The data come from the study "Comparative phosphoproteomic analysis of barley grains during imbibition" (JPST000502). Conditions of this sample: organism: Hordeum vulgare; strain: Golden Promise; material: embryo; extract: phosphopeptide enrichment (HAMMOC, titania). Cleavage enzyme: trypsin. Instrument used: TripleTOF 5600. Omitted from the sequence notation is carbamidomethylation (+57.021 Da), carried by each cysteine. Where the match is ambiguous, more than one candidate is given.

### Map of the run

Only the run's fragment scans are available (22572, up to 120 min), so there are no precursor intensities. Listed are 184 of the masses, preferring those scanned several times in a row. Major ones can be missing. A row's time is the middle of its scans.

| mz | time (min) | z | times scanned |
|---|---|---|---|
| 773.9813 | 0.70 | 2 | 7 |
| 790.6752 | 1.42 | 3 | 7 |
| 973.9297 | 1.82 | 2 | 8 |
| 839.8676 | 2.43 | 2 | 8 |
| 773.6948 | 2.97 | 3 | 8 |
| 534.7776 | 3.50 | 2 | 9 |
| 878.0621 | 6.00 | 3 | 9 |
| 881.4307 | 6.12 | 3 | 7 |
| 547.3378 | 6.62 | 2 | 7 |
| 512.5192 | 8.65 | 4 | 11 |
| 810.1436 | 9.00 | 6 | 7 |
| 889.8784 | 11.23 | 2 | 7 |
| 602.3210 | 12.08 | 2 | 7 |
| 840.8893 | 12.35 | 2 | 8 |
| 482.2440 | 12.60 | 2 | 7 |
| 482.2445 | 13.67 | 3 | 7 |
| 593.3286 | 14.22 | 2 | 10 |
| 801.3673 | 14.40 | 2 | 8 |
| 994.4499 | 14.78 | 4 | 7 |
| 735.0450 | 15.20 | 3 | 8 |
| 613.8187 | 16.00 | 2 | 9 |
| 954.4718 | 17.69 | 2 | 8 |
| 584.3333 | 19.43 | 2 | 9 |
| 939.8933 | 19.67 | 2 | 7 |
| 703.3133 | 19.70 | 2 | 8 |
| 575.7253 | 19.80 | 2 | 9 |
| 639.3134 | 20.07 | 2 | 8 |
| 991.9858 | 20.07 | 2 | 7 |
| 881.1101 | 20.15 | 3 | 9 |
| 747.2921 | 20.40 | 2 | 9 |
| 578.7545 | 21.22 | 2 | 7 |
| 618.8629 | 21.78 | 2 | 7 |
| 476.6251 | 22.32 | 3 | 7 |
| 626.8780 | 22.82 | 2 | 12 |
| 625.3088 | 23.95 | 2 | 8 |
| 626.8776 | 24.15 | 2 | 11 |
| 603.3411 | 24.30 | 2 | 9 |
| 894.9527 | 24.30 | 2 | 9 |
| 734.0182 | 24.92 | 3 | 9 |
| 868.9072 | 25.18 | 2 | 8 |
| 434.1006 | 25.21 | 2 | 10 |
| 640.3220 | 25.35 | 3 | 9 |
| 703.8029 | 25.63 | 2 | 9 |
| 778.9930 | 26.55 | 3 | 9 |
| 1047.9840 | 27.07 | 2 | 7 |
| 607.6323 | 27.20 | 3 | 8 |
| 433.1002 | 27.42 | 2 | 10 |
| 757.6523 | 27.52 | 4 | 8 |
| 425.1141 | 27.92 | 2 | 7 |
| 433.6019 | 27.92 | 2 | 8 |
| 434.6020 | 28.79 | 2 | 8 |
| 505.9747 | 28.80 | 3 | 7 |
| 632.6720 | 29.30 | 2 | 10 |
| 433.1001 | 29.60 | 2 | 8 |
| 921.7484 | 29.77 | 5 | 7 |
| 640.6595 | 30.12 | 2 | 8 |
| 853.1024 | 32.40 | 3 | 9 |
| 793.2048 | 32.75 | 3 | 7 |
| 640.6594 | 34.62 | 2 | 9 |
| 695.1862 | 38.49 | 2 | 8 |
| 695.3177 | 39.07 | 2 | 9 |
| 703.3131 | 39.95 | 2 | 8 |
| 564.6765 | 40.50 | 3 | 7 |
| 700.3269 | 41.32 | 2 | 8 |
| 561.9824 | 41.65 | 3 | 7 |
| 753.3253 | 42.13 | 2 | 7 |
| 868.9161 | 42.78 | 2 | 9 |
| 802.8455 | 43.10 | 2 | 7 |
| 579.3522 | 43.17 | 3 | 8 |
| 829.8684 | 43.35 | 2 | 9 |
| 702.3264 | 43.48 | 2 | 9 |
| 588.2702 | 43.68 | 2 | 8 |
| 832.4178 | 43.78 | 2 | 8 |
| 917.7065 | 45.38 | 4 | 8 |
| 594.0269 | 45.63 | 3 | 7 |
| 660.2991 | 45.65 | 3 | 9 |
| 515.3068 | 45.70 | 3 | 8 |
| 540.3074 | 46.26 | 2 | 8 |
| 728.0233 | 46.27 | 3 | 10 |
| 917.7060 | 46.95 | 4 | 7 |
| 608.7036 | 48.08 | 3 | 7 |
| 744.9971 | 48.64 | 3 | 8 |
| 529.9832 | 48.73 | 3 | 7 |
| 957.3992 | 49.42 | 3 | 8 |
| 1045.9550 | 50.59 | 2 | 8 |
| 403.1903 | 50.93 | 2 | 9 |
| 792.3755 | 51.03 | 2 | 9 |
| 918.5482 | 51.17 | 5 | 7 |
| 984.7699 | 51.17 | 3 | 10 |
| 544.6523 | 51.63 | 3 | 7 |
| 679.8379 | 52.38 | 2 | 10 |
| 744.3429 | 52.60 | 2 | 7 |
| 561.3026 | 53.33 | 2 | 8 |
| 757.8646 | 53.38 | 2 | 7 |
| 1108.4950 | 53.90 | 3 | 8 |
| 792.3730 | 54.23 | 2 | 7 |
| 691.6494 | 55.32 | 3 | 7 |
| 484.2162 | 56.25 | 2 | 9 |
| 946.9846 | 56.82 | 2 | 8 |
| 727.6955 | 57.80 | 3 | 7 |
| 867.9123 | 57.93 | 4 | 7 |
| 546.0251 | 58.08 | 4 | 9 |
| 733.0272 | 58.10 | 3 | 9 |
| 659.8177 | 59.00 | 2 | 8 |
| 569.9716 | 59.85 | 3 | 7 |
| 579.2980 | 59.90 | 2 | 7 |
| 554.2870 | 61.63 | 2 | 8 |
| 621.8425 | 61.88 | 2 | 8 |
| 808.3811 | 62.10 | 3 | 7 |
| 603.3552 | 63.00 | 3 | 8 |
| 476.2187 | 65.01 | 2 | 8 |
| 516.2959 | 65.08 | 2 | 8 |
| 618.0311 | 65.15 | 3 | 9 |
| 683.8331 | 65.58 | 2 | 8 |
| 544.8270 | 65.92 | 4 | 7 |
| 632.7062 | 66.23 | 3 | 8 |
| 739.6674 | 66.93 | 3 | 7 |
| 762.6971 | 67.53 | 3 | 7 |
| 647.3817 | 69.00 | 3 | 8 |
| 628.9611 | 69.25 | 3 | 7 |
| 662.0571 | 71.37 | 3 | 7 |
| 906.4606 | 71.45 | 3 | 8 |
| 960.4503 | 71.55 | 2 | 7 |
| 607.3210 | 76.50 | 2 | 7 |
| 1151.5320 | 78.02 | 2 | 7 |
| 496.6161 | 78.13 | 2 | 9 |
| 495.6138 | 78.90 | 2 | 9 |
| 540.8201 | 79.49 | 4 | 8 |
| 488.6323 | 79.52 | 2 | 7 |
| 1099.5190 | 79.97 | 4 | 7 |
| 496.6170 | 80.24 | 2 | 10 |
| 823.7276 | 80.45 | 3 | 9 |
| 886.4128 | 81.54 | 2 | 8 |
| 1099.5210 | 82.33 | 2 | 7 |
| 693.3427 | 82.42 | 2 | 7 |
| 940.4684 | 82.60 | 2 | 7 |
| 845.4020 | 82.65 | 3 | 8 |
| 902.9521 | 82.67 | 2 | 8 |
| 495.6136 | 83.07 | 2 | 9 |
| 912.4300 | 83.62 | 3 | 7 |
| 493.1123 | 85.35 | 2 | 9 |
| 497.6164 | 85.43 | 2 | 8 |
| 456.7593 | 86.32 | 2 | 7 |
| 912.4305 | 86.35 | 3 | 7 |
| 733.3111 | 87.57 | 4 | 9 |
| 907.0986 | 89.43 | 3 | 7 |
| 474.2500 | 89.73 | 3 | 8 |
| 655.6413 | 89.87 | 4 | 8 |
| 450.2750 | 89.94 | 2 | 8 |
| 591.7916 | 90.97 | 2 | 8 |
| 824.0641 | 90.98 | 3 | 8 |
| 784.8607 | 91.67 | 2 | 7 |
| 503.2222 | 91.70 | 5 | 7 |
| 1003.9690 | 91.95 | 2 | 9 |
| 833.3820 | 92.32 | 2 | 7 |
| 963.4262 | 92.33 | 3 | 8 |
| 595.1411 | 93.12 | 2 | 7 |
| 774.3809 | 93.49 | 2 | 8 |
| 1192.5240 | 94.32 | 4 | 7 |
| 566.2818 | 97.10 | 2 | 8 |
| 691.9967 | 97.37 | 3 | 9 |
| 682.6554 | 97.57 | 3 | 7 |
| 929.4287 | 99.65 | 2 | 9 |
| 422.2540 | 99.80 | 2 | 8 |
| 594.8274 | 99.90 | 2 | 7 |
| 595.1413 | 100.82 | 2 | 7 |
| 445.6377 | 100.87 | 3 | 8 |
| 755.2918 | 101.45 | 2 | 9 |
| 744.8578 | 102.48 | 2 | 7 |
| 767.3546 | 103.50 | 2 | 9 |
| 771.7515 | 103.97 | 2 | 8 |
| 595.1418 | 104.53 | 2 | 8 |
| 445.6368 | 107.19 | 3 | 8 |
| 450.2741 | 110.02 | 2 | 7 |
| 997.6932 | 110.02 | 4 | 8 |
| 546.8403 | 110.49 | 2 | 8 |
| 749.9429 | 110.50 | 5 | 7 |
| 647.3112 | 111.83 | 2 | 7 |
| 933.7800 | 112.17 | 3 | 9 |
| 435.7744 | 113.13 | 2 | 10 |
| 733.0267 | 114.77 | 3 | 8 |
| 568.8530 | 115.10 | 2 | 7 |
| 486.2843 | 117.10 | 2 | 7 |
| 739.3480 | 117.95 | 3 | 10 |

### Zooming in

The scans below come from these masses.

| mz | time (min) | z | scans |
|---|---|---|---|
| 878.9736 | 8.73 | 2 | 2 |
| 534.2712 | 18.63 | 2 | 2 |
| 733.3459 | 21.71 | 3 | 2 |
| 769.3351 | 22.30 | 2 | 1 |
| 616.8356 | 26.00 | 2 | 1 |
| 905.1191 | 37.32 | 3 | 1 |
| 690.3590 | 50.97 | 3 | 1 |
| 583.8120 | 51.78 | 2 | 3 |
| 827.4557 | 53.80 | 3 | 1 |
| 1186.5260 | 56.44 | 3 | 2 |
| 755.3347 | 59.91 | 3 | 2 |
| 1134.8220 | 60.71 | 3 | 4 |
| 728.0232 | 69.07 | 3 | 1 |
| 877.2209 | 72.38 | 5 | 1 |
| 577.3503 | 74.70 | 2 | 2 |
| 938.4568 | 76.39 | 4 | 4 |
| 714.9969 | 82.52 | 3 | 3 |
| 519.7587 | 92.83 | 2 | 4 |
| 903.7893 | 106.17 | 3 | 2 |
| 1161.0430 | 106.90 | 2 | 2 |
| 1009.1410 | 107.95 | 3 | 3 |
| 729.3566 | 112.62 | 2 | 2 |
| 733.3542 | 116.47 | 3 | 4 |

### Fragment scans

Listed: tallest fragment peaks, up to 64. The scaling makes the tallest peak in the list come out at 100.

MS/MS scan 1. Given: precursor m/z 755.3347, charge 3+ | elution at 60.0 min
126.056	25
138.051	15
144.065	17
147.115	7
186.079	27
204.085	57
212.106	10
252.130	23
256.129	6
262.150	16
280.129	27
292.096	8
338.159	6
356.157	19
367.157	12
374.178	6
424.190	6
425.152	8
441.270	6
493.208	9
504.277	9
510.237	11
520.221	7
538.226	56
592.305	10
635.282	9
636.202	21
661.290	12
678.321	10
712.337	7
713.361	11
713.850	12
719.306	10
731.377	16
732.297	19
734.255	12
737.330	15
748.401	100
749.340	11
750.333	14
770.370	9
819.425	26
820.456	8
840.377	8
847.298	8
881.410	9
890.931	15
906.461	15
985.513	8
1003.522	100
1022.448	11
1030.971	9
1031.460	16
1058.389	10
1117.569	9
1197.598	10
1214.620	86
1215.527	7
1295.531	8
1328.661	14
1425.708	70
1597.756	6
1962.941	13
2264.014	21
Peak labels: no ion series assigned
Candidates, best first: unidentified

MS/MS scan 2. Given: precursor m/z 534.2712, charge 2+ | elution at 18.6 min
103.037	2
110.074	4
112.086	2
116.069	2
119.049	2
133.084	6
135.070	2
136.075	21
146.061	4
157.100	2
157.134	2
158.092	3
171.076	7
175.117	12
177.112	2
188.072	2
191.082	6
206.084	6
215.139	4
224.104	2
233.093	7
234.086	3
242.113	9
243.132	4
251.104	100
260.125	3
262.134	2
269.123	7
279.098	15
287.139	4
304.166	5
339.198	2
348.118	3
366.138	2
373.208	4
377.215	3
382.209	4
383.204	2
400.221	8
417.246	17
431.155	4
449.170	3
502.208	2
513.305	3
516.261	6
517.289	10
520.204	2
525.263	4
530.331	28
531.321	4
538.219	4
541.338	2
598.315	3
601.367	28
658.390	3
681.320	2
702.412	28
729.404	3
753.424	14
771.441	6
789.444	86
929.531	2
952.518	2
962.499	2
Peak labels: 175.117 [y1]; 304.166 [y2]; 417.246 [y3]; 530.331 [y4]; 601.367 [y5]; 702.412 [y6]; 789.444 [y7]; 952.518 [y8]; 279.098 [b2]; 538.219 [b5]; 158.092 [y1-NH3]; 287.139 [y2-NH3]; 400.221 [y3-NH3]; 513.305 [y4-NH3]; 771.441 [y7-H2O]; 348.118 [b3-H2O]; 449.170 [b4-H2O]; 520.204 [b5-H2O]; 251.104 [a2]; 525.263 [p-H2O++]; 242.113 [internal-STA-H2O]; 260.125 [internal-STA]; 373.208 [internal-STAI]; 112.086 [immonium R-NH3]; 136.075 [immonium Y]
Candidates, best first:
  DYSTAILER, probability 99%

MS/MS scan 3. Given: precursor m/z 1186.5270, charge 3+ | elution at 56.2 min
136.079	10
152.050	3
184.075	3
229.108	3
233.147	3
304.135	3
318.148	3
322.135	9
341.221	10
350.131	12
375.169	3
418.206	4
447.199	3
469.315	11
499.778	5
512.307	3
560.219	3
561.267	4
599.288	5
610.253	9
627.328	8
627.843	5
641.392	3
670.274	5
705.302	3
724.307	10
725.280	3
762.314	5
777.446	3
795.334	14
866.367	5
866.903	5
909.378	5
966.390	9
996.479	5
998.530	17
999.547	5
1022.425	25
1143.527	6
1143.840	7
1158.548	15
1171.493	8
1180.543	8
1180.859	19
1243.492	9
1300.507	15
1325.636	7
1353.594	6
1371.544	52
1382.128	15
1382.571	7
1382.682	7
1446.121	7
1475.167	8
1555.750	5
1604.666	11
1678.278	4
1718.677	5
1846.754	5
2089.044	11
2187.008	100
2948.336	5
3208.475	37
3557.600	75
Peak labels: 341.221 [y3]; 469.315 [y4]; 998.530 [y9]; 499.778 [y9++]; 627.328 [y12++]; 866.903 [y17++]; 2187.008 [y21]; 1353.594 [y28++]; 1382.128 [y29++]; 2948.336 [y32]; 3208.475 [y34]; 350.131 [b3]; 610.253 [b5]; 724.307 [b7]; 795.334 [b8]; 909.378 [b10]; 966.390 [b11]; 1243.492 [b14]; 1300.507 [b15]; 1371.544 [b16]; 996.479 [y20-H3PO4++]; 2089.044 [y21-H3PO4]; 1555.750 [y34-H3PO4++]; 322.135 [a3]; 1180.543 [p-H2O+++]; 1180.859 [p-NH3+++]; 318.148 [internal-GYP]; 375.169 [internal-PYGG]; 561.267 [internal-PYGDK]; 599.288 [internal-PPPYGS]
Candidates, best first:
  (+42.01)-SGYPYGGAGGGGGYGAPPPYGSS(+79.97)PAPSAPPYGDKPPK, probability 60%
  (+42.01)-SGYPYGGAGGGGGYGAPPPYGS(+79.97)SPAPSAPPYGDKPPK, probability 15%
  (+42.01)-SGYPYGGAGGGGGYGAPPPY(+79.97)GSSPAPSAPPYGDKPPK, probability 10%
  other, probability 15%
The fragments leave the site open.

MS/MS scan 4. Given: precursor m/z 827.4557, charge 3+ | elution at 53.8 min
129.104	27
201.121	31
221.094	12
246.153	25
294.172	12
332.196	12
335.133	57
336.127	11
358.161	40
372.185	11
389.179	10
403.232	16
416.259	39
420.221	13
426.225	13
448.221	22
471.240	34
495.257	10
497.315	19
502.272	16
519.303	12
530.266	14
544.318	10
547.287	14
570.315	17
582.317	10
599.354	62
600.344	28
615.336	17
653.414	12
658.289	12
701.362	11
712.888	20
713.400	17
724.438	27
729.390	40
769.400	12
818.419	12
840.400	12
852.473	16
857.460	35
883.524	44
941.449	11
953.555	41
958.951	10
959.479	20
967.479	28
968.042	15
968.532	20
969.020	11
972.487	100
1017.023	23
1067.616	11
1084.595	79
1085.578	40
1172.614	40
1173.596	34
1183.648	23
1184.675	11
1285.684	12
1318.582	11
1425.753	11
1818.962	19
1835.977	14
Peak labels: 246.153 [y2]; 416.259 [y4]; 544.318 [y5]; 729.390 [y7]; 857.460 [y8]; 972.487 [y9]; 1085.578 [y10]; 1172.614 [y11]; 1285.684 [y12]; 883.524 [b9]; 1067.616 [b11]; 969.020 [b19++]
Candidates, best first:
  AVLKIGATEPSQLSIDQNAQGLAR, probability 90%
Probable co-eluting peptide: DIELVMTQAGVPRPK, 2+, precursor 827.45. Ions: 358.161 [b3]; 497.315 [y4]; 570.315 [b5]; 953.555 [y9]; 1084.595 [y10]

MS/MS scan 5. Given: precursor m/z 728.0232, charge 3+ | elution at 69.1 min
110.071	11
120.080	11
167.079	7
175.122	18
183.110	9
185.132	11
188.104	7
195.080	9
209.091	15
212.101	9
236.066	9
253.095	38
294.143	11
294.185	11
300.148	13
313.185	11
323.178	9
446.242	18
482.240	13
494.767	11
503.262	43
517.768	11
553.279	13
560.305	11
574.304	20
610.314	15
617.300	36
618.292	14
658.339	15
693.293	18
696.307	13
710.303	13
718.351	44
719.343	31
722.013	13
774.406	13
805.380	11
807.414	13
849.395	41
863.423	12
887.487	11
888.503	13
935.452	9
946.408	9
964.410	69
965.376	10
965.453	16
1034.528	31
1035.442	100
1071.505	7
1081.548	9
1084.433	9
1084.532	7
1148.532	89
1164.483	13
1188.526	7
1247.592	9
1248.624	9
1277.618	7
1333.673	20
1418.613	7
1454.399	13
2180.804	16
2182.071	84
Peak labels: 175.122 [y1]; 446.242 [y4]; 503.262 [y5]; 617.300 [y6]; 718.351 [y7]; 849.395 [y8]; 964.410 [y9]; 1035.442 [y10]; 1148.532 [y11]; 1247.592 [y12]; 610.314 [y17+++]; 253.095 [b2]; 482.240 [b4]; 807.414 [b7]; 935.452 [b8]; 1034.528 [b9]; 517.768 [b9++]; 574.304 [b10++]; 1333.673 [b12]; 300.148 [y6-H2O++]; 946.408 [y9-H2O]; 658.339 [b12-H2O++]; 722.013 [p-H2O+++]; 2182.071 [p]; 110.071 [immonium H]
Candidates, best first:
  DHTKPVQ(+0.98)QVLADMTNGGVDR, probability 85%
  DHTKPVQQ(+0.98)VLADMTNGGVDR, probability 10%
The fragments leave the site open.

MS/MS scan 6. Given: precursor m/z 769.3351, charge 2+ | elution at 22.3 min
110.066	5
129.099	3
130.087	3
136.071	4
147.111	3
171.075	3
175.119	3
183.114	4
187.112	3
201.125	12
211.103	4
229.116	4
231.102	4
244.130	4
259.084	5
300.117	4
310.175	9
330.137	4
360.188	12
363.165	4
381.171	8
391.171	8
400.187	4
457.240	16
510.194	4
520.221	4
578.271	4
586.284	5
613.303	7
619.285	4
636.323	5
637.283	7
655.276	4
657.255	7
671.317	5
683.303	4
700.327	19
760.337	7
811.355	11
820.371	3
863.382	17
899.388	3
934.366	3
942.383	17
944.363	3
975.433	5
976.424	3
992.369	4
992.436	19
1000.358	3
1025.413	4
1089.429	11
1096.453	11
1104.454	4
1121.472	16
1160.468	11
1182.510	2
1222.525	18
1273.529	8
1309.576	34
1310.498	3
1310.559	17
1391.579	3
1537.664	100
Peak labels: 147.111 [y1]; 310.175 [y2]; 457.240 [y3]; 586.284 [y4]; 700.327 [y5]; 863.382 [y6]; 992.436 [y7]; 1121.472 [y8]; 1222.525 [y9]; 1309.576 [y10]; 655.276 [y10++]; 229.116 [b2]; 1391.579 [b11]; 130.087 [y1-NH3]; 683.303 [y5-NH3]; 1104.454 [y8-NH3]; 211.103 [b2-H2O]; 934.366 [b8-H2O]; 201.125 [a2]; 760.337 [p-H2O++]; 1537.664 [p]
Candidates, best first:
  EVSTEEYNEFYK, probability 99%

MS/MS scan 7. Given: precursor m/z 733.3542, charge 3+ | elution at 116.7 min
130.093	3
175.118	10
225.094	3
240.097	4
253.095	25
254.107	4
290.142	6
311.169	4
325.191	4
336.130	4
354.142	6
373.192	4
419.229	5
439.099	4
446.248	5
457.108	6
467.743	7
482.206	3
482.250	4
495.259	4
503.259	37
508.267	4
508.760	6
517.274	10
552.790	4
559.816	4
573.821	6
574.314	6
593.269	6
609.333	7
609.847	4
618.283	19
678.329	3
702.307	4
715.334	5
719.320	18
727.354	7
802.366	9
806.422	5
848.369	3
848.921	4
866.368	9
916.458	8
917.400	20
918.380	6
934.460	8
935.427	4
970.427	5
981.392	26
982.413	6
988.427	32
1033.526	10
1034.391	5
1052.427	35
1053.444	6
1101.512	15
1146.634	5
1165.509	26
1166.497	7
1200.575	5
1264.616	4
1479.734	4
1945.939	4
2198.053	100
Compared with scan 5, this peptide measures about 15.99 Da heavier. The peaks in common include that scan's b2, y1 and y5.
Peak labels: 175.118 [y1]; 290.142 [y2]; 503.259 [y5]; 618.283 [y6]; 719.320 [y7]; 866.368 [y8]; 981.392 [y9]; 1052.427 [y10]; 1165.509 [y11]; 1945.939 [y18]; 253.095 [b2]; 354.142 [b3]; 806.422 [b7]; 934.460 [b8]; 467.743 [b8++]; 1033.526 [b9]; 517.274 [b9++]; 1146.634 [b10]; 573.821 [b10++]; 609.333 [b11++]; 1479.734 [b13]; 702.307 [y7-NH3]; 802.366 [y8-CH4SO]; 848.369 [y8-H2O]; 917.400 [y9-CH4SO]; 988.427 [y10-CH4SO]; 1101.512 [y11-CH4SO]; 336.130 [b3-H2O]; 916.458 [b8-H2O]; 508.267 [b9-H2O++]; 508.760 [b9-NH3++]; 225.094 [a2]; 727.354 [p-H2O+++]; 2198.053 [p]
Candidates, best first:
  DHTKPVQQVLADM(+15.99)TN(+0.98)GGVDR, probability 99%

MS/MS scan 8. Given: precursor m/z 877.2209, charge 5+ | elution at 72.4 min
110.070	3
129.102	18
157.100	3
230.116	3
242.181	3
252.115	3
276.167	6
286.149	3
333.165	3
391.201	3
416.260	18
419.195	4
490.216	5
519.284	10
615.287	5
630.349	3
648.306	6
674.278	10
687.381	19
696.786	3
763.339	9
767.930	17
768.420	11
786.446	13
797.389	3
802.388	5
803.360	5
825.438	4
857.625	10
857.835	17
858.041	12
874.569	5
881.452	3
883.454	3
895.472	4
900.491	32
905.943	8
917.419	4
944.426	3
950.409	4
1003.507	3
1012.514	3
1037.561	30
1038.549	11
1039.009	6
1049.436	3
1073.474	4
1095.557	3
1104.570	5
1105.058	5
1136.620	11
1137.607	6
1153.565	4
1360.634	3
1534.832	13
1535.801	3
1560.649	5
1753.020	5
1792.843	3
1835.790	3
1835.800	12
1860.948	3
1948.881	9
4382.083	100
Peak labels: 416.260 [y3]; 630.349 [y5]; 687.381 [y6]; 786.446 [y7]; 900.491 [y8]; 1037.561 [y9]; 519.284 [y9++]; 1136.620 [y10]; 1534.832 [y14]; 767.930 [y14++]; 825.438 [y15++]; 1153.565 [y21++]; 276.167 [b2]; 648.306 [b6]; 763.339 [b7]; 803.360 [b14++]; 1835.800 [b16]; 1948.881 [b17]; 1039.009 [b18++]; 1360.634 [b37+++]; 286.149 [y2-NH3]; 883.454 [y8-NH3]; 895.472 [y17-H3PO4++]; 1860.948 [y18-H3PO4]; 1012.514 [y19-H3PO4++]; 1104.570 [y21-H3PO4++]; 857.625 [p-H3PO4^5]; 4382.083 [p]; 230.116 [internal-TQ]; 419.195 [internal-PSYA]; 110.070 [immonium H]
Candidates, best first:
  KFEGADDERDTQNVTEIKPSYAAS(+79.97)DPSTLVHNVGVDLQR, probability 95%

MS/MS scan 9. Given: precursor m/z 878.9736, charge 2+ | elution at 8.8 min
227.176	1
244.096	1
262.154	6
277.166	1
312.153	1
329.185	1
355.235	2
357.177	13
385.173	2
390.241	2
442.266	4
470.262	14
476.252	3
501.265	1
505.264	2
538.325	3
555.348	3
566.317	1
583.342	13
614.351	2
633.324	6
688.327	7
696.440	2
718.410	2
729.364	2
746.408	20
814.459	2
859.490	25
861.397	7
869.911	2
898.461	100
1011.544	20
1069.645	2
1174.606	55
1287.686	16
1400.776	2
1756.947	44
Peak labels: 262.154 [y2]; 476.252 [y4]; 688.327 [y6]; 898.461 [y8]; 1011.544 [y9]; 1174.606 [y10]; 1287.686 [y11]; 1400.776 [y12]; 357.177 [b3]; 470.262 [b4]; 583.342 [b5]; 746.408 [b6]; 859.490 [b7]; 1069.645 [b9]; 566.317 [b5-NH3]; 329.185 [a3]; 442.266 [a4]; 555.348 [a5]; 718.410 [a6]; 1756.947 [p]; 227.176 [internal-LI]; 312.153 [internal-PDV]; 355.235 [internal-QLI]; 390.241 [internal-LIY]
Candidates, best first:
  LDQLIYIPLPDVDSR, probability 99%

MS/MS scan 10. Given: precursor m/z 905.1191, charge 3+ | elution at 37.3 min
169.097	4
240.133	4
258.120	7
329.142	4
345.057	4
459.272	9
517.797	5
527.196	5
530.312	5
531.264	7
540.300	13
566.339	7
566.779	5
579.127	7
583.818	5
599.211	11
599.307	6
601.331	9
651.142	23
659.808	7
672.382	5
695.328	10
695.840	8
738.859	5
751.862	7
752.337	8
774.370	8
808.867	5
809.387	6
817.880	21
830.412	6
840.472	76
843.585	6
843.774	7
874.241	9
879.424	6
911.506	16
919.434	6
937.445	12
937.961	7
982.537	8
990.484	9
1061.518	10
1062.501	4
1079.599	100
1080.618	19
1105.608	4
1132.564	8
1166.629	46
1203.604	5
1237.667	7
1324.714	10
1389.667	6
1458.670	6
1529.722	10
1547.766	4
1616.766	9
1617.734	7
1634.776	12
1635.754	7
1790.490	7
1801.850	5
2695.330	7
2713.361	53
Peak labels: 459.272 [y5]; 530.312 [y6]; 601.331 [y7]; 672.382 [y8]; 840.472 [y10]; 911.506 [y11]; 982.537 [y12]; 1079.599 [y13]; 540.300 [y13++]; 1166.629 [y14]; 583.818 [y14++]; 1237.667 [y15]; 1324.714 [y16]; 919.434 [b9]; 990.484 [b10]; 1061.518 [b11]; 531.264 [b11++]; 1132.564 [b12]; 566.779 [b12++]; 1203.604 [b13]; 659.808 [b14++]; 1389.667 [b15]; 695.328 [b15++]; 738.859 [b16++]; 774.370 [b17++]; 1634.776 [b18]; 817.880 [b18++]; 937.445 [b21++]; 566.339 [b6-H3PO4]; 517.797 [b12-H3PO4++]; 1105.608 [b13-H3PO4]; 1458.670 [b16-H2O]; 1529.722 [b17-H2O]; 1616.766 [b18-H2O]; 1617.734 [b18-NH3]; 808.867 [b18-H2O++]; 2713.361 [p]; 169.097 [internal-PA]
Candidates, best first:
  LGLRGS(+79.97)PSAAAAADASASPAAPAAAAGGLGR, probability 90%
  LGLRGSPS(+79.97)AAAAADASASPAAPAAAAGGLGR, probability 10%
The fragments leave the site open.

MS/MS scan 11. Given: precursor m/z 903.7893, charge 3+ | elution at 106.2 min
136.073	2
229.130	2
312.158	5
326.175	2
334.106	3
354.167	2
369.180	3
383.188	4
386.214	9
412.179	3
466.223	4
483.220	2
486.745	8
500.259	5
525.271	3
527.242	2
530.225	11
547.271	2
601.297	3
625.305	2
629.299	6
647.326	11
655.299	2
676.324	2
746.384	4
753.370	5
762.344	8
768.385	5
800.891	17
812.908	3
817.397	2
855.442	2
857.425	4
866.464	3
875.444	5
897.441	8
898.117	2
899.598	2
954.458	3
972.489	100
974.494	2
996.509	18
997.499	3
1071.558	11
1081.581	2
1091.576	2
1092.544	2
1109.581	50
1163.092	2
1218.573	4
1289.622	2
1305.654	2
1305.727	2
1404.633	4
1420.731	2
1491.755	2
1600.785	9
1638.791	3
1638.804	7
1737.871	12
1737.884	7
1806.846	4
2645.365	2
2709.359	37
Peak labels: 386.214 [y3]; 500.259 [y4]; 647.326 [y5]; 762.344 [y6]; 875.444 [y7]; 972.489 [y8]; 486.745 [y8++]; 1071.558 [y9]; 1218.573 [y10]; 1289.622 [y11]; 1404.633 [y12]; 1600.785 [y14]; 800.891 [y14++]; 857.425 [y15++]; 527.242 [b5]; 655.299 [b6]; 768.385 [b7]; 897.441 [b8]; 996.509 [b9]; 1109.581 [b10]; 1305.727 [b12]; 1420.731 [b13]; 1491.755 [b14]; 746.384 [b14++]; 1638.804 [b15]; 1737.871 [b16]; 974.494 [b18++]; 601.297 [y10-NH3++]; 1091.576 [b10-H2O]; 1092.544 [b10-NH3]; 1081.581 [a10]; 898.117 [p-NH3+++]; 2709.359 [p]; 334.106 [internal-DAM(+15.99)]; 412.179 [internal-PDAQ]; 530.225 [internal-PVDAM(+15.99)]; 629.299 [internal-PVDAM(+15.99)V]
Candidates, best first:
  DKPDAQIEVIPVDAM(+15.99)VPLDFNPNR, probability 99%

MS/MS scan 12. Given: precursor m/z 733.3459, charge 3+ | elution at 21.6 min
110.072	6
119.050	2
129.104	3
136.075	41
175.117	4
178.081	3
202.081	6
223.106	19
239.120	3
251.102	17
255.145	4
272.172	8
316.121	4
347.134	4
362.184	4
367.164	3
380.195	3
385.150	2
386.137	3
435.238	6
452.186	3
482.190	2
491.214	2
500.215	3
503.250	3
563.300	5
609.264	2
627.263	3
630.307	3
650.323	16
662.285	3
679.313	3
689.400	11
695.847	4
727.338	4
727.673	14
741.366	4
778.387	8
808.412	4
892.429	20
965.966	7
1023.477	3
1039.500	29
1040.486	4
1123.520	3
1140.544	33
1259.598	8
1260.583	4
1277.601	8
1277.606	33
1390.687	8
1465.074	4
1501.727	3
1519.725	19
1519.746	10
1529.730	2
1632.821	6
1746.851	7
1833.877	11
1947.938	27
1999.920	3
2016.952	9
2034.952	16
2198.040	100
Peak labels: 175.117 [y1]; 272.172 [y2]; 435.238 [y3]; 563.300 [y4]; 650.323 [y5]; 778.387 [y6]; 892.429 [y7]; 1039.500 [y8]; 1140.544 [y9]; 1277.601 [y10]; 1390.687 [y11]; 695.847 [y11++]; 1519.725 [y12]; 1632.821 [y13]; 1746.851 [y14]; 1833.877 [y15]; 1947.938 [y16]; 2034.952 [y17]; 251.102 [b2]; 452.186 [b4]; 679.313 [b6]; 255.145 [y2-NH3]; 1123.520 [y9-NH3]; 1259.598 [y10-H2O]; 1260.583 [y10-NH3]; 630.307 [y10-H2O++]; 1501.727 [y12-H2O]; 808.412 [y13-NH3++]; 965.966 [y16-NH3++]; 2016.952 [y17-H2O]; 347.134 [b3-H2O]; 662.285 [b6-NH3]; 1040.486 [b9-H2O]; 223.106 [a2]; 727.338 [p-H2O+++]; 727.673 [p-NH3+++]; 2198.040 [p]; 202.081 [internal-SN]; 362.184 [internal-EIH-H2O]; 380.195 [internal-EIH]; 110.072 [immonium H]; 136.075 [immonium Y]
Candidates, best first:
  YSNSNIEIHTFNQSQYPR, probability 99%

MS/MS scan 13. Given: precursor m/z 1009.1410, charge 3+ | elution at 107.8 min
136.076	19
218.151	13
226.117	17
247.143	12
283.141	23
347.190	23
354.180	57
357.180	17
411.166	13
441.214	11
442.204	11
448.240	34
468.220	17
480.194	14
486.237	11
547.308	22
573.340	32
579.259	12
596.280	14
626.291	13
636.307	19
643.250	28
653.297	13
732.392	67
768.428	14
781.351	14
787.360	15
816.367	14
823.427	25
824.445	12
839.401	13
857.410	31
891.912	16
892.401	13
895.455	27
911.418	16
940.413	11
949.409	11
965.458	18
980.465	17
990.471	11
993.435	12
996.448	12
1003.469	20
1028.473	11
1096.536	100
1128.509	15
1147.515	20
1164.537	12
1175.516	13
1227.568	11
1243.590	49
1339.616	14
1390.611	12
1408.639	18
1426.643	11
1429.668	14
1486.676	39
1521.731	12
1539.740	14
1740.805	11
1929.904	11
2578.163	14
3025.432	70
Peak labels: 218.151 [y2]; 347.190 [y3]; 448.240 [y4]; 547.308 [y5]; 732.392 [y7]; 895.455 [y8]; 1243.590 [y11]; 1429.668 [y13]; 1486.676 [y14]; 965.458 [y18++]; 247.143 [b2]; 573.340 [b6]; 823.427 [b8]; 1096.536 [b11]; 1339.616 [b13]; 1426.643 [b14]; 1539.740 [b15]; 1929.904 [b19]; 2578.163 [b25]; 1408.639 [b14-H2O]; 1521.731 [b15-H2O]; 1003.469 [p-NH3+++]; 357.180 [internal-LGDA]; 136.076 [immonium Y]
Candidates, best first:
  VFVGGISYGTDDQSLGDAFSNYGQVTEAK, probability 99%

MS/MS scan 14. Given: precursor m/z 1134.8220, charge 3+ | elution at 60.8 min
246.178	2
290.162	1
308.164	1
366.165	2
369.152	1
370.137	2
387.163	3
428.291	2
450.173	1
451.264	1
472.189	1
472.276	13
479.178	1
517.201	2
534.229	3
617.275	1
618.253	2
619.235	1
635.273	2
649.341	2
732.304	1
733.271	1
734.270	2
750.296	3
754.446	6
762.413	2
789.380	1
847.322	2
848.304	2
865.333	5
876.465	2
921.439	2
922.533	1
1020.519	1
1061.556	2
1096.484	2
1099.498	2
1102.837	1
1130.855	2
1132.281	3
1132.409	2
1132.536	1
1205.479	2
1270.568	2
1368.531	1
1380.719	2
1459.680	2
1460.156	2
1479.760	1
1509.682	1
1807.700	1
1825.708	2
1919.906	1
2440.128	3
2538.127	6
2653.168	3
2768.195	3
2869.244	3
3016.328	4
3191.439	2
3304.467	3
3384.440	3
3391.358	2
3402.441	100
Peak labels: 246.178 [y2]; 472.276 [y4]; 754.446 [y7]; 921.439 [y8]; 1020.519 [y9]; 789.380 [y14++]; 1919.906 [y17]; 1099.498 [y19++]; 2538.127 [y22]; 2653.168 [y23]; 2768.195 [y24]; 2869.244 [y25]; 3016.328 [y26]; 387.163 [b4]; 534.229 [b5]; 635.273 [b6]; 750.296 [b7]; 865.333 [b8]; 1205.479 [b11]; 1368.531 [b12]; 1825.708 [b16]; 922.533 [y9-H3PO4]; 1380.719 [y13-H3PO4]; 1479.760 [y14-H3PO4]; 2440.128 [y22-H3PO4]; 1459.680 [y26-H3PO4++]; 369.152 [b4-H2O]; 370.137 [b4-NH3]; 517.201 [b5-NH3]; 617.275 [b6-H2O]; 618.253 [b6-NH3]; 732.304 [b7-H2O]; 733.271 [b7-NH3]; 847.322 [b8-H2O]; 848.304 [b8-NH3]; 1807.700 [b16-H2O]; 3402.441 [p]; 450.173 [internal-S(+79.97)PGK]; 479.178 [internal-FTDD]; 619.235 [internal-PNEYD]
Candidates, best first:
  SNGQFTDDPNEYDDNIVEDDVVS(+79.97)PGKPEVK, probability 99%

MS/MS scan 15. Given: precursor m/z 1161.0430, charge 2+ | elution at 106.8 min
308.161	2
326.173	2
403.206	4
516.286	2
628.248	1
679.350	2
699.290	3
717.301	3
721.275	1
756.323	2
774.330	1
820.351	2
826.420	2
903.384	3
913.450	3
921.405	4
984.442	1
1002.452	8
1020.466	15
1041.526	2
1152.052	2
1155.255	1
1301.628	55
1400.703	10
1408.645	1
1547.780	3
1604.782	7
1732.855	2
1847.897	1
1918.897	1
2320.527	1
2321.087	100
Peak labels: 403.206 [y5]; 516.286 [y6]; 679.350 [y7]; 826.420 [y8]; 913.450 [y9]; 1041.526 [y10]; 1301.628 [y12]; 1400.703 [y13]; 1547.780 [y14]; 1604.782 [y15]; 1732.855 [y17]; 1847.897 [y18]; 717.301 [b8]; 774.330 [b9]; 921.405 [b10]; 1020.466 [b11]; 1408.645 [b14]; 1918.897 [b18]; 628.248 [b7-H2O]; 699.290 [b8-H2O]; 756.323 [b9-H2O]; 903.384 [b10-H2O]; 1002.452 [b11-H2O]; 1152.052 [p-H2O++]; 2321.087 [p]
Candidates, best first:
  SIDASDGAGFVPYQSFYLGGGGR, probability 99%

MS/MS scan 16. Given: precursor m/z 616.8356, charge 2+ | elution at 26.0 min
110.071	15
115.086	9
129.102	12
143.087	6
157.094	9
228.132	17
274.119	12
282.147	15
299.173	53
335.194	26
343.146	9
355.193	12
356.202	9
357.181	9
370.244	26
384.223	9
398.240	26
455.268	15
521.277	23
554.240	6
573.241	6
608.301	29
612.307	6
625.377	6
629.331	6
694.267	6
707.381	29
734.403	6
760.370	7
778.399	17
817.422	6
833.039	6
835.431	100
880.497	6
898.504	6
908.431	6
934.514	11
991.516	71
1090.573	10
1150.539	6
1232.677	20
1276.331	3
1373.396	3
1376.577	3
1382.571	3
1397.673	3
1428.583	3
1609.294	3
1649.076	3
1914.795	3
Peak labels: 335.194 [y3]; 521.277 [y4]; 608.301 [y5]; 707.381 [y6]; 778.399 [y7]; 835.431 [y8]; 934.514 [y9]; 991.516 [y10]; 1090.573 [y11]; 299.173 [b4]; 398.240 [b5]; 455.268 [b6]; 625.377 [b8]; 129.102 [y1-H2O]; 817.422 [y8-H2O]; 115.086 [a2]; 370.244 [a5]; 1232.677 [p]; 274.119 [internal-SW]
Candidates, best first:
  AAVGVGAVSWSTK, probability 99%

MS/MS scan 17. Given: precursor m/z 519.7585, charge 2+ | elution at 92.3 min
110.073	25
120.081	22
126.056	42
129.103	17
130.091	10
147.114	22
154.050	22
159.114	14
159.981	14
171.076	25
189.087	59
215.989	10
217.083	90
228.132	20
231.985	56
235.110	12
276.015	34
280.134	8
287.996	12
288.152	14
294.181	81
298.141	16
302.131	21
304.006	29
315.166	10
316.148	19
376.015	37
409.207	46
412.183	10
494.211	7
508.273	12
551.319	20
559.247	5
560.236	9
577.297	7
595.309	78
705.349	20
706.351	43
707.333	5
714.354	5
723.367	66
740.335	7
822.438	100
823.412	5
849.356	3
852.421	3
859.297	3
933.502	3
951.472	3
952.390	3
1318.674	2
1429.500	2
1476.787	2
Peak labels: 147.114 [y1]; 294.181 [y2]; 409.207 [y3]; 508.273 [y4]; 595.309 [y5]; 723.367 [y6]; 822.438 [y7]; 951.472 [y8]; 217.083 [b2]; 316.148 [b3]; 129.103 [y1-H2O]; 577.297 [y5-H2O]; 705.349 [y6-H2O]; 706.351 [y6-NH3]; 298.141 [b3-H2O]; 189.087 [a2]; 288.152 [a3]; 228.132 [internal-VQ]; 315.166 [internal-VQS]; 120.081 [immonium F]
Candidates, best first:
  SEVQSVDFK, probability 99%

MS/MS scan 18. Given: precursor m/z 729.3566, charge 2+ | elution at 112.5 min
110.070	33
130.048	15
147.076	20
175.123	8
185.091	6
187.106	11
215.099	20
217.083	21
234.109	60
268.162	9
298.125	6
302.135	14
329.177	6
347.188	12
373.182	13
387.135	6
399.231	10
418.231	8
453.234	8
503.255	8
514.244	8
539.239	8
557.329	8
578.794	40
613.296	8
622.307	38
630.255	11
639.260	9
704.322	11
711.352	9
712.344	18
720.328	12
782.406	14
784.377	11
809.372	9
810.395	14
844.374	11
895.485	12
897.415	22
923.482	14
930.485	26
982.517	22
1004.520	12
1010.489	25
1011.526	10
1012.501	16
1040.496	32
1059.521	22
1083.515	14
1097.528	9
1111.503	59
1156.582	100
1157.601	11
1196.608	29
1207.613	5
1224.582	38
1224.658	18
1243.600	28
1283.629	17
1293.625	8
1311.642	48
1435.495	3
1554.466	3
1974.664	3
Peak labels: 147.076 [y1]; 234.109 [y2]; 347.188 [y3]; 418.231 [y4]; 930.485 [y8]; 1059.521 [y9]; 1156.582 [y10]; 578.794 [y10++]; 1243.600 [y11]; 622.307 [y11++]; 215.099 [b2]; 302.135 [b3]; 844.374 [b7]; 1040.496 [b9]; 1111.503 [b10]; 1224.582 [b11]; 1311.642 [b12]; 130.048 [y1-NH3]; 217.083 [y2-NH3]; 329.177 [y3-H2O]; 613.296 [y11-H2O++]; 1293.625 [b12-H2O]; 187.106 [a2]; 1196.608 [a11]; 185.091 [internal-SP]; 387.135 [internal-PEC]
Candidates, best first:
  DVSPECRPVALSQ, probability 99%

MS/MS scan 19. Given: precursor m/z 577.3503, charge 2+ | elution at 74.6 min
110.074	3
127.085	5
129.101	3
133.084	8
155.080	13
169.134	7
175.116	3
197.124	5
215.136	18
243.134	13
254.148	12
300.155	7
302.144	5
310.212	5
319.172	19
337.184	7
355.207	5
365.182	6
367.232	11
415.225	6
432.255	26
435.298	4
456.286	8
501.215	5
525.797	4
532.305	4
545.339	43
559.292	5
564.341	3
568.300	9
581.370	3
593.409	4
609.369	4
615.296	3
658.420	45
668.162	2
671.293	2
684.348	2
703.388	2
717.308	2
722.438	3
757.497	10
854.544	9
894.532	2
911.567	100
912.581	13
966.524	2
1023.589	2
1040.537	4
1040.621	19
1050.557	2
Peak labels: 175.116 [y1]; 319.172 [y3]; 432.255 [y4]; 545.339 [y5]; 658.420 [y6]; 757.497 [y7]; 854.544 [y8]; 911.567 [y9]; 456.286 [y9++]; 1040.621 [y10]; 243.134 [b2]; 300.155 [b3]; 609.369 [b6]; 722.438 [b7]; 302.144 [y3-NH3]; 415.225 [y4-NH3]; 894.532 [y9-NH3]; 1023.589 [y10-NH3]; 215.136 [a2]; 127.085 [internal-GP-CO]; 155.080 [internal-GP]; 254.148 [internal-GPV]; 310.212 [internal-PVL]; 367.232 [internal-GPVL]
Candidates, best first:
  LEGPVLLLGSR, probability 99%

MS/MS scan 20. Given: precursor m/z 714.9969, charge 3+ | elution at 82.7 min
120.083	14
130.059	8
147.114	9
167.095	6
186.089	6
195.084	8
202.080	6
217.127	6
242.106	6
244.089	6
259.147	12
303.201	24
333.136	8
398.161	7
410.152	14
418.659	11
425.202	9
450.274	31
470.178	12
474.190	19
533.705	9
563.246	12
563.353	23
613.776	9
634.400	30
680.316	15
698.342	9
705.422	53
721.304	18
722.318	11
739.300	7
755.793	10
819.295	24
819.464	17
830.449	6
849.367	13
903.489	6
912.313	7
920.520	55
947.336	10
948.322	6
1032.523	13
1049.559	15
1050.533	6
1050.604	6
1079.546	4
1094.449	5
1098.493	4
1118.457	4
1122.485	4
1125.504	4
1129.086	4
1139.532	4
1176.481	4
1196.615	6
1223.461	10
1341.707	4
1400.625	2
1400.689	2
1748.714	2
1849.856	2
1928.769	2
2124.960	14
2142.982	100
Peak labels: 147.114 [y1]; 303.201 [y3]; 450.274 [y4]; 563.353 [y5]; 634.400 [y6]; 705.422 [y7]; 819.464 [y8]; 920.520 [y9]; 1049.559 [y10]; 1196.615 [y11]; 195.084 [b2]; 819.295 [b6]; 410.152 [b6++]; 947.336 [b7]; 1223.461 [b9]; 217.127 [y4-NH3++]; 903.489 [y9-NH3]; 1032.523 [y10-NH3]; 721.304 [b6-H3PO4]; 849.367 [b7-H3PO4]; 1125.504 [b9-H3PO4]; 563.246 [b9-H3PO4++]; 613.776 [b10-H3PO4++]; 167.095 [a2]; 2142.982 [p]; 186.089 [internal-NA]; 120.083 [immonium F]
Candidates, best first:
  GHRS(+79.97)WDQFETNAALFGVK, probability 99%

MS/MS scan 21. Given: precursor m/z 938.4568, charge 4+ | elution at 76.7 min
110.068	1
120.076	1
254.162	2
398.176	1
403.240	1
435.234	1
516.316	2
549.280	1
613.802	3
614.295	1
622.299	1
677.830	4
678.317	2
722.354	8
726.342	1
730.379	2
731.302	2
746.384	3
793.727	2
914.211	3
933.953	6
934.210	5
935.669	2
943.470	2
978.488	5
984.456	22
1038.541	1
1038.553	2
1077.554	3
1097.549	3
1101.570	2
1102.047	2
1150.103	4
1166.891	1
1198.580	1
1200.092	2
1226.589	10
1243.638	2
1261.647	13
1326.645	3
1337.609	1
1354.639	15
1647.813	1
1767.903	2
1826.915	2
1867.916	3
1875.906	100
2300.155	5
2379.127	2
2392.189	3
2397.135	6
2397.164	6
Peak labels: 516.316 [y4]; 978.488 [y8]; 1077.554 [y9]; 1261.647 [y11]; 1102.047 [y19++]; 2397.164 [y21]; 254.162 [b2]; 722.354 [b8]; 984.456 [b10]; 1097.549 [b11]; 549.280 [b11++]; 1226.589 [b12]; 613.802 [b12++]; 1354.639 [b13]; 677.830 [b13++]; 726.342 [b14++]; 1647.813 [b16]; 943.470 [b18++]; 1337.609 [b25++]; 1243.638 [y11-H2O]; 1767.903 [y16-H3PO4]; 1101.570 [y20-H3PO4++]; 2379.127 [y21-H2O]; 1150.103 [y21-H3PO4++]; 1867.916 [b18-H2O]; 2392.189 [b23-H3PO4]; 1326.645 [a13]; 933.953 [p-H2O++++]; 934.210 [p-NH3++++]; 1875.906 [p++]; 435.234 [internal-PVHT]
Candidates, best first:
  PRPAAGGDFDIEQPPVHTPSPRS(+79.97)PSVGEFELVER, probability 50%
  PRPAAGGDFDIEQPPVHTPS(+79.97)PRSPSVGEFELVER, probability 30%
  other, probability 20%
The fragments leave the site open.

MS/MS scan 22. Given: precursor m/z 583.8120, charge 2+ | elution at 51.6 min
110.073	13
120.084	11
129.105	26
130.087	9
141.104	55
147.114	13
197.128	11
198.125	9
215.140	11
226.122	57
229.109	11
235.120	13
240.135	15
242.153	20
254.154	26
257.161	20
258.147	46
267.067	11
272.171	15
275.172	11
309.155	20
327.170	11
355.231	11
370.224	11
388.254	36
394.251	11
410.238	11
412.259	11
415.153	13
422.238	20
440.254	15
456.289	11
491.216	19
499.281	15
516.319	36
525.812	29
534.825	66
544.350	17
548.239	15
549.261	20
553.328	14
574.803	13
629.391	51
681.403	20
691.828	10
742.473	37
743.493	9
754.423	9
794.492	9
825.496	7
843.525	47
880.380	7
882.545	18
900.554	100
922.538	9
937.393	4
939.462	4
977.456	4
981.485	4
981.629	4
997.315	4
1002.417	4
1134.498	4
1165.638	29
Peak labels: 147.114 [y1]; 275.172 [y2]; 388.254 [y3]; 516.319 [y4]; 629.391 [y5]; 742.473 [y6]; 843.525 [y7]; 900.554 [y8]; 130.087 [y1-NH3]; 257.161 [y2-H2O]; 258.147 [y2-NH3]; 499.281 [y4-NH3]; 882.545 [y8-H2O]; 226.122 [b3-H3PO4]; 327.170 [b4-H3PO4]; 440.254 [b5-H3PO4]; 553.328 [b6-H3PO4]; 681.403 [b7-H3PO4]; 794.492 [b8-H3PO4]; 922.538 [b9-H3PO4]; 534.825 [p-H3PO4++]; 574.803 [p-H2O++]; 197.128 [internal-TL-H2O]; 215.140 [internal-TL]; 355.231 [internal-LIQ]
Candidates, best first:
  S(+79.97)VGTLIQLQK, probability 99%

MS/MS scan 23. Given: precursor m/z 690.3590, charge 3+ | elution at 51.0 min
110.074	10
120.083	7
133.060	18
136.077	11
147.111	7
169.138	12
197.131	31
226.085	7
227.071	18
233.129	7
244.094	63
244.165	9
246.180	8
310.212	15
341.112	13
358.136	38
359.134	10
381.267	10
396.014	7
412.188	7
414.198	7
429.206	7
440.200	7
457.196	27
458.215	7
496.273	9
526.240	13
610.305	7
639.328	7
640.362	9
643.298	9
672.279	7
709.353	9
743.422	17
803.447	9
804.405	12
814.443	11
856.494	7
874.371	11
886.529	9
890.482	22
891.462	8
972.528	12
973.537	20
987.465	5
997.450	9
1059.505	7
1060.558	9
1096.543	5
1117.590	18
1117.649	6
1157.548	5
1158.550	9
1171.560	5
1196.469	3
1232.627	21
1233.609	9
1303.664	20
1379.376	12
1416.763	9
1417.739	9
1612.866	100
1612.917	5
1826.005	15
Peak labels: 147.111 [y1]; 246.180 [y2]; 803.447 [y7]; 890.482 [y8]; 1060.558 [y10]; 1117.590 [y11]; 1232.627 [y12]; 1303.664 [y13]; 1416.763 [y14]; 1612.866 [y16]; 1826.005 [y18]; 244.094 [b2]; 358.136 [b3]; 457.196 [b4]; 226.085 [b2-H2O]; 341.112 [b3-NH3]; 429.206 [a4]; 197.131 [internal-VP]; 310.212 [internal-PVI]; 496.273 [internal-PVIAD]; 110.074 [immonium H]; 136.077 [immonium Y]
Candidates, best first:
  DQNVPVIADGGISYSGHIVK, probability 99%

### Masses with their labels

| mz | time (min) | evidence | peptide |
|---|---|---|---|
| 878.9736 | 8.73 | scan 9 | LDQLIYIPLPDVDSR |
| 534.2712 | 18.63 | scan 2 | DYSTAILER |
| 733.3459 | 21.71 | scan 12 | YSNSNIEIHTFNQSQYPR |
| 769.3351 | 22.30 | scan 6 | EVSTEEYNEFYK |
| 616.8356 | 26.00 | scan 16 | AAVGVGAVSWSTK |
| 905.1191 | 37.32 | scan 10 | LGLRGS(+79.97)PSAAAAADASASPAAPAAAAGGLGR (site uncertain) |
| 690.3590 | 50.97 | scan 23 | DQNVPVIADGGISYSGHIVK |
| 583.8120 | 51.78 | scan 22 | S(+79.97)VGTLIQLQK |
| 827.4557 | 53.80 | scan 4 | AVLKIGATEPSQLSIDQNAQGLAR |
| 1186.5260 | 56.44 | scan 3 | (+42.01)-SGYPYGGAGGGGGYGAPPPYGSS(+79.97)PAPSAPPYGDKPPK (site uncertain) |
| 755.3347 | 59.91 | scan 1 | unknown |
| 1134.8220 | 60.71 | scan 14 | SNGQFTDDPNEYDDNIVEDDVVS(+79.97)PGKPEVK |
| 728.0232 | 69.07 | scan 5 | DHTKPVQ(+0.98)QVLADMTNGGVDR (site uncertain) |
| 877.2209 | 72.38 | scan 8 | KFEGADDERDTQNVTEIKPSYAAS(+79.97)DPSTLVHNVGVDLQR |
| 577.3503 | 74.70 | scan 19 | LEGPVLLLGSR |
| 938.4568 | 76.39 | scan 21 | PRPAAGGDFDIEQPPVHTPSPRS(+79.97)PSVGEFELVER (site uncertain) |
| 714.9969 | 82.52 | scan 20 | GHRS(+79.97)WDQFETNAALFGVK |
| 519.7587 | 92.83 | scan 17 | SEVQSVDFK |
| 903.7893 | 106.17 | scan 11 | DKPDAQIEVIPVDAM(+15.99)VPLDFNPNR |
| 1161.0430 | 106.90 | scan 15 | SIDASDGAGFVPYQSFYLGGGGR |
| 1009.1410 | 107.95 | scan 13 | VFVGGISYGTDDQSLGDAFSNYGQVTEAK |
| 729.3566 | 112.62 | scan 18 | DVSPECRPVALSQ |
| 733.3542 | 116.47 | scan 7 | DHTKPVQQVLADM(+15.99)TN(+0.98)GGVDR |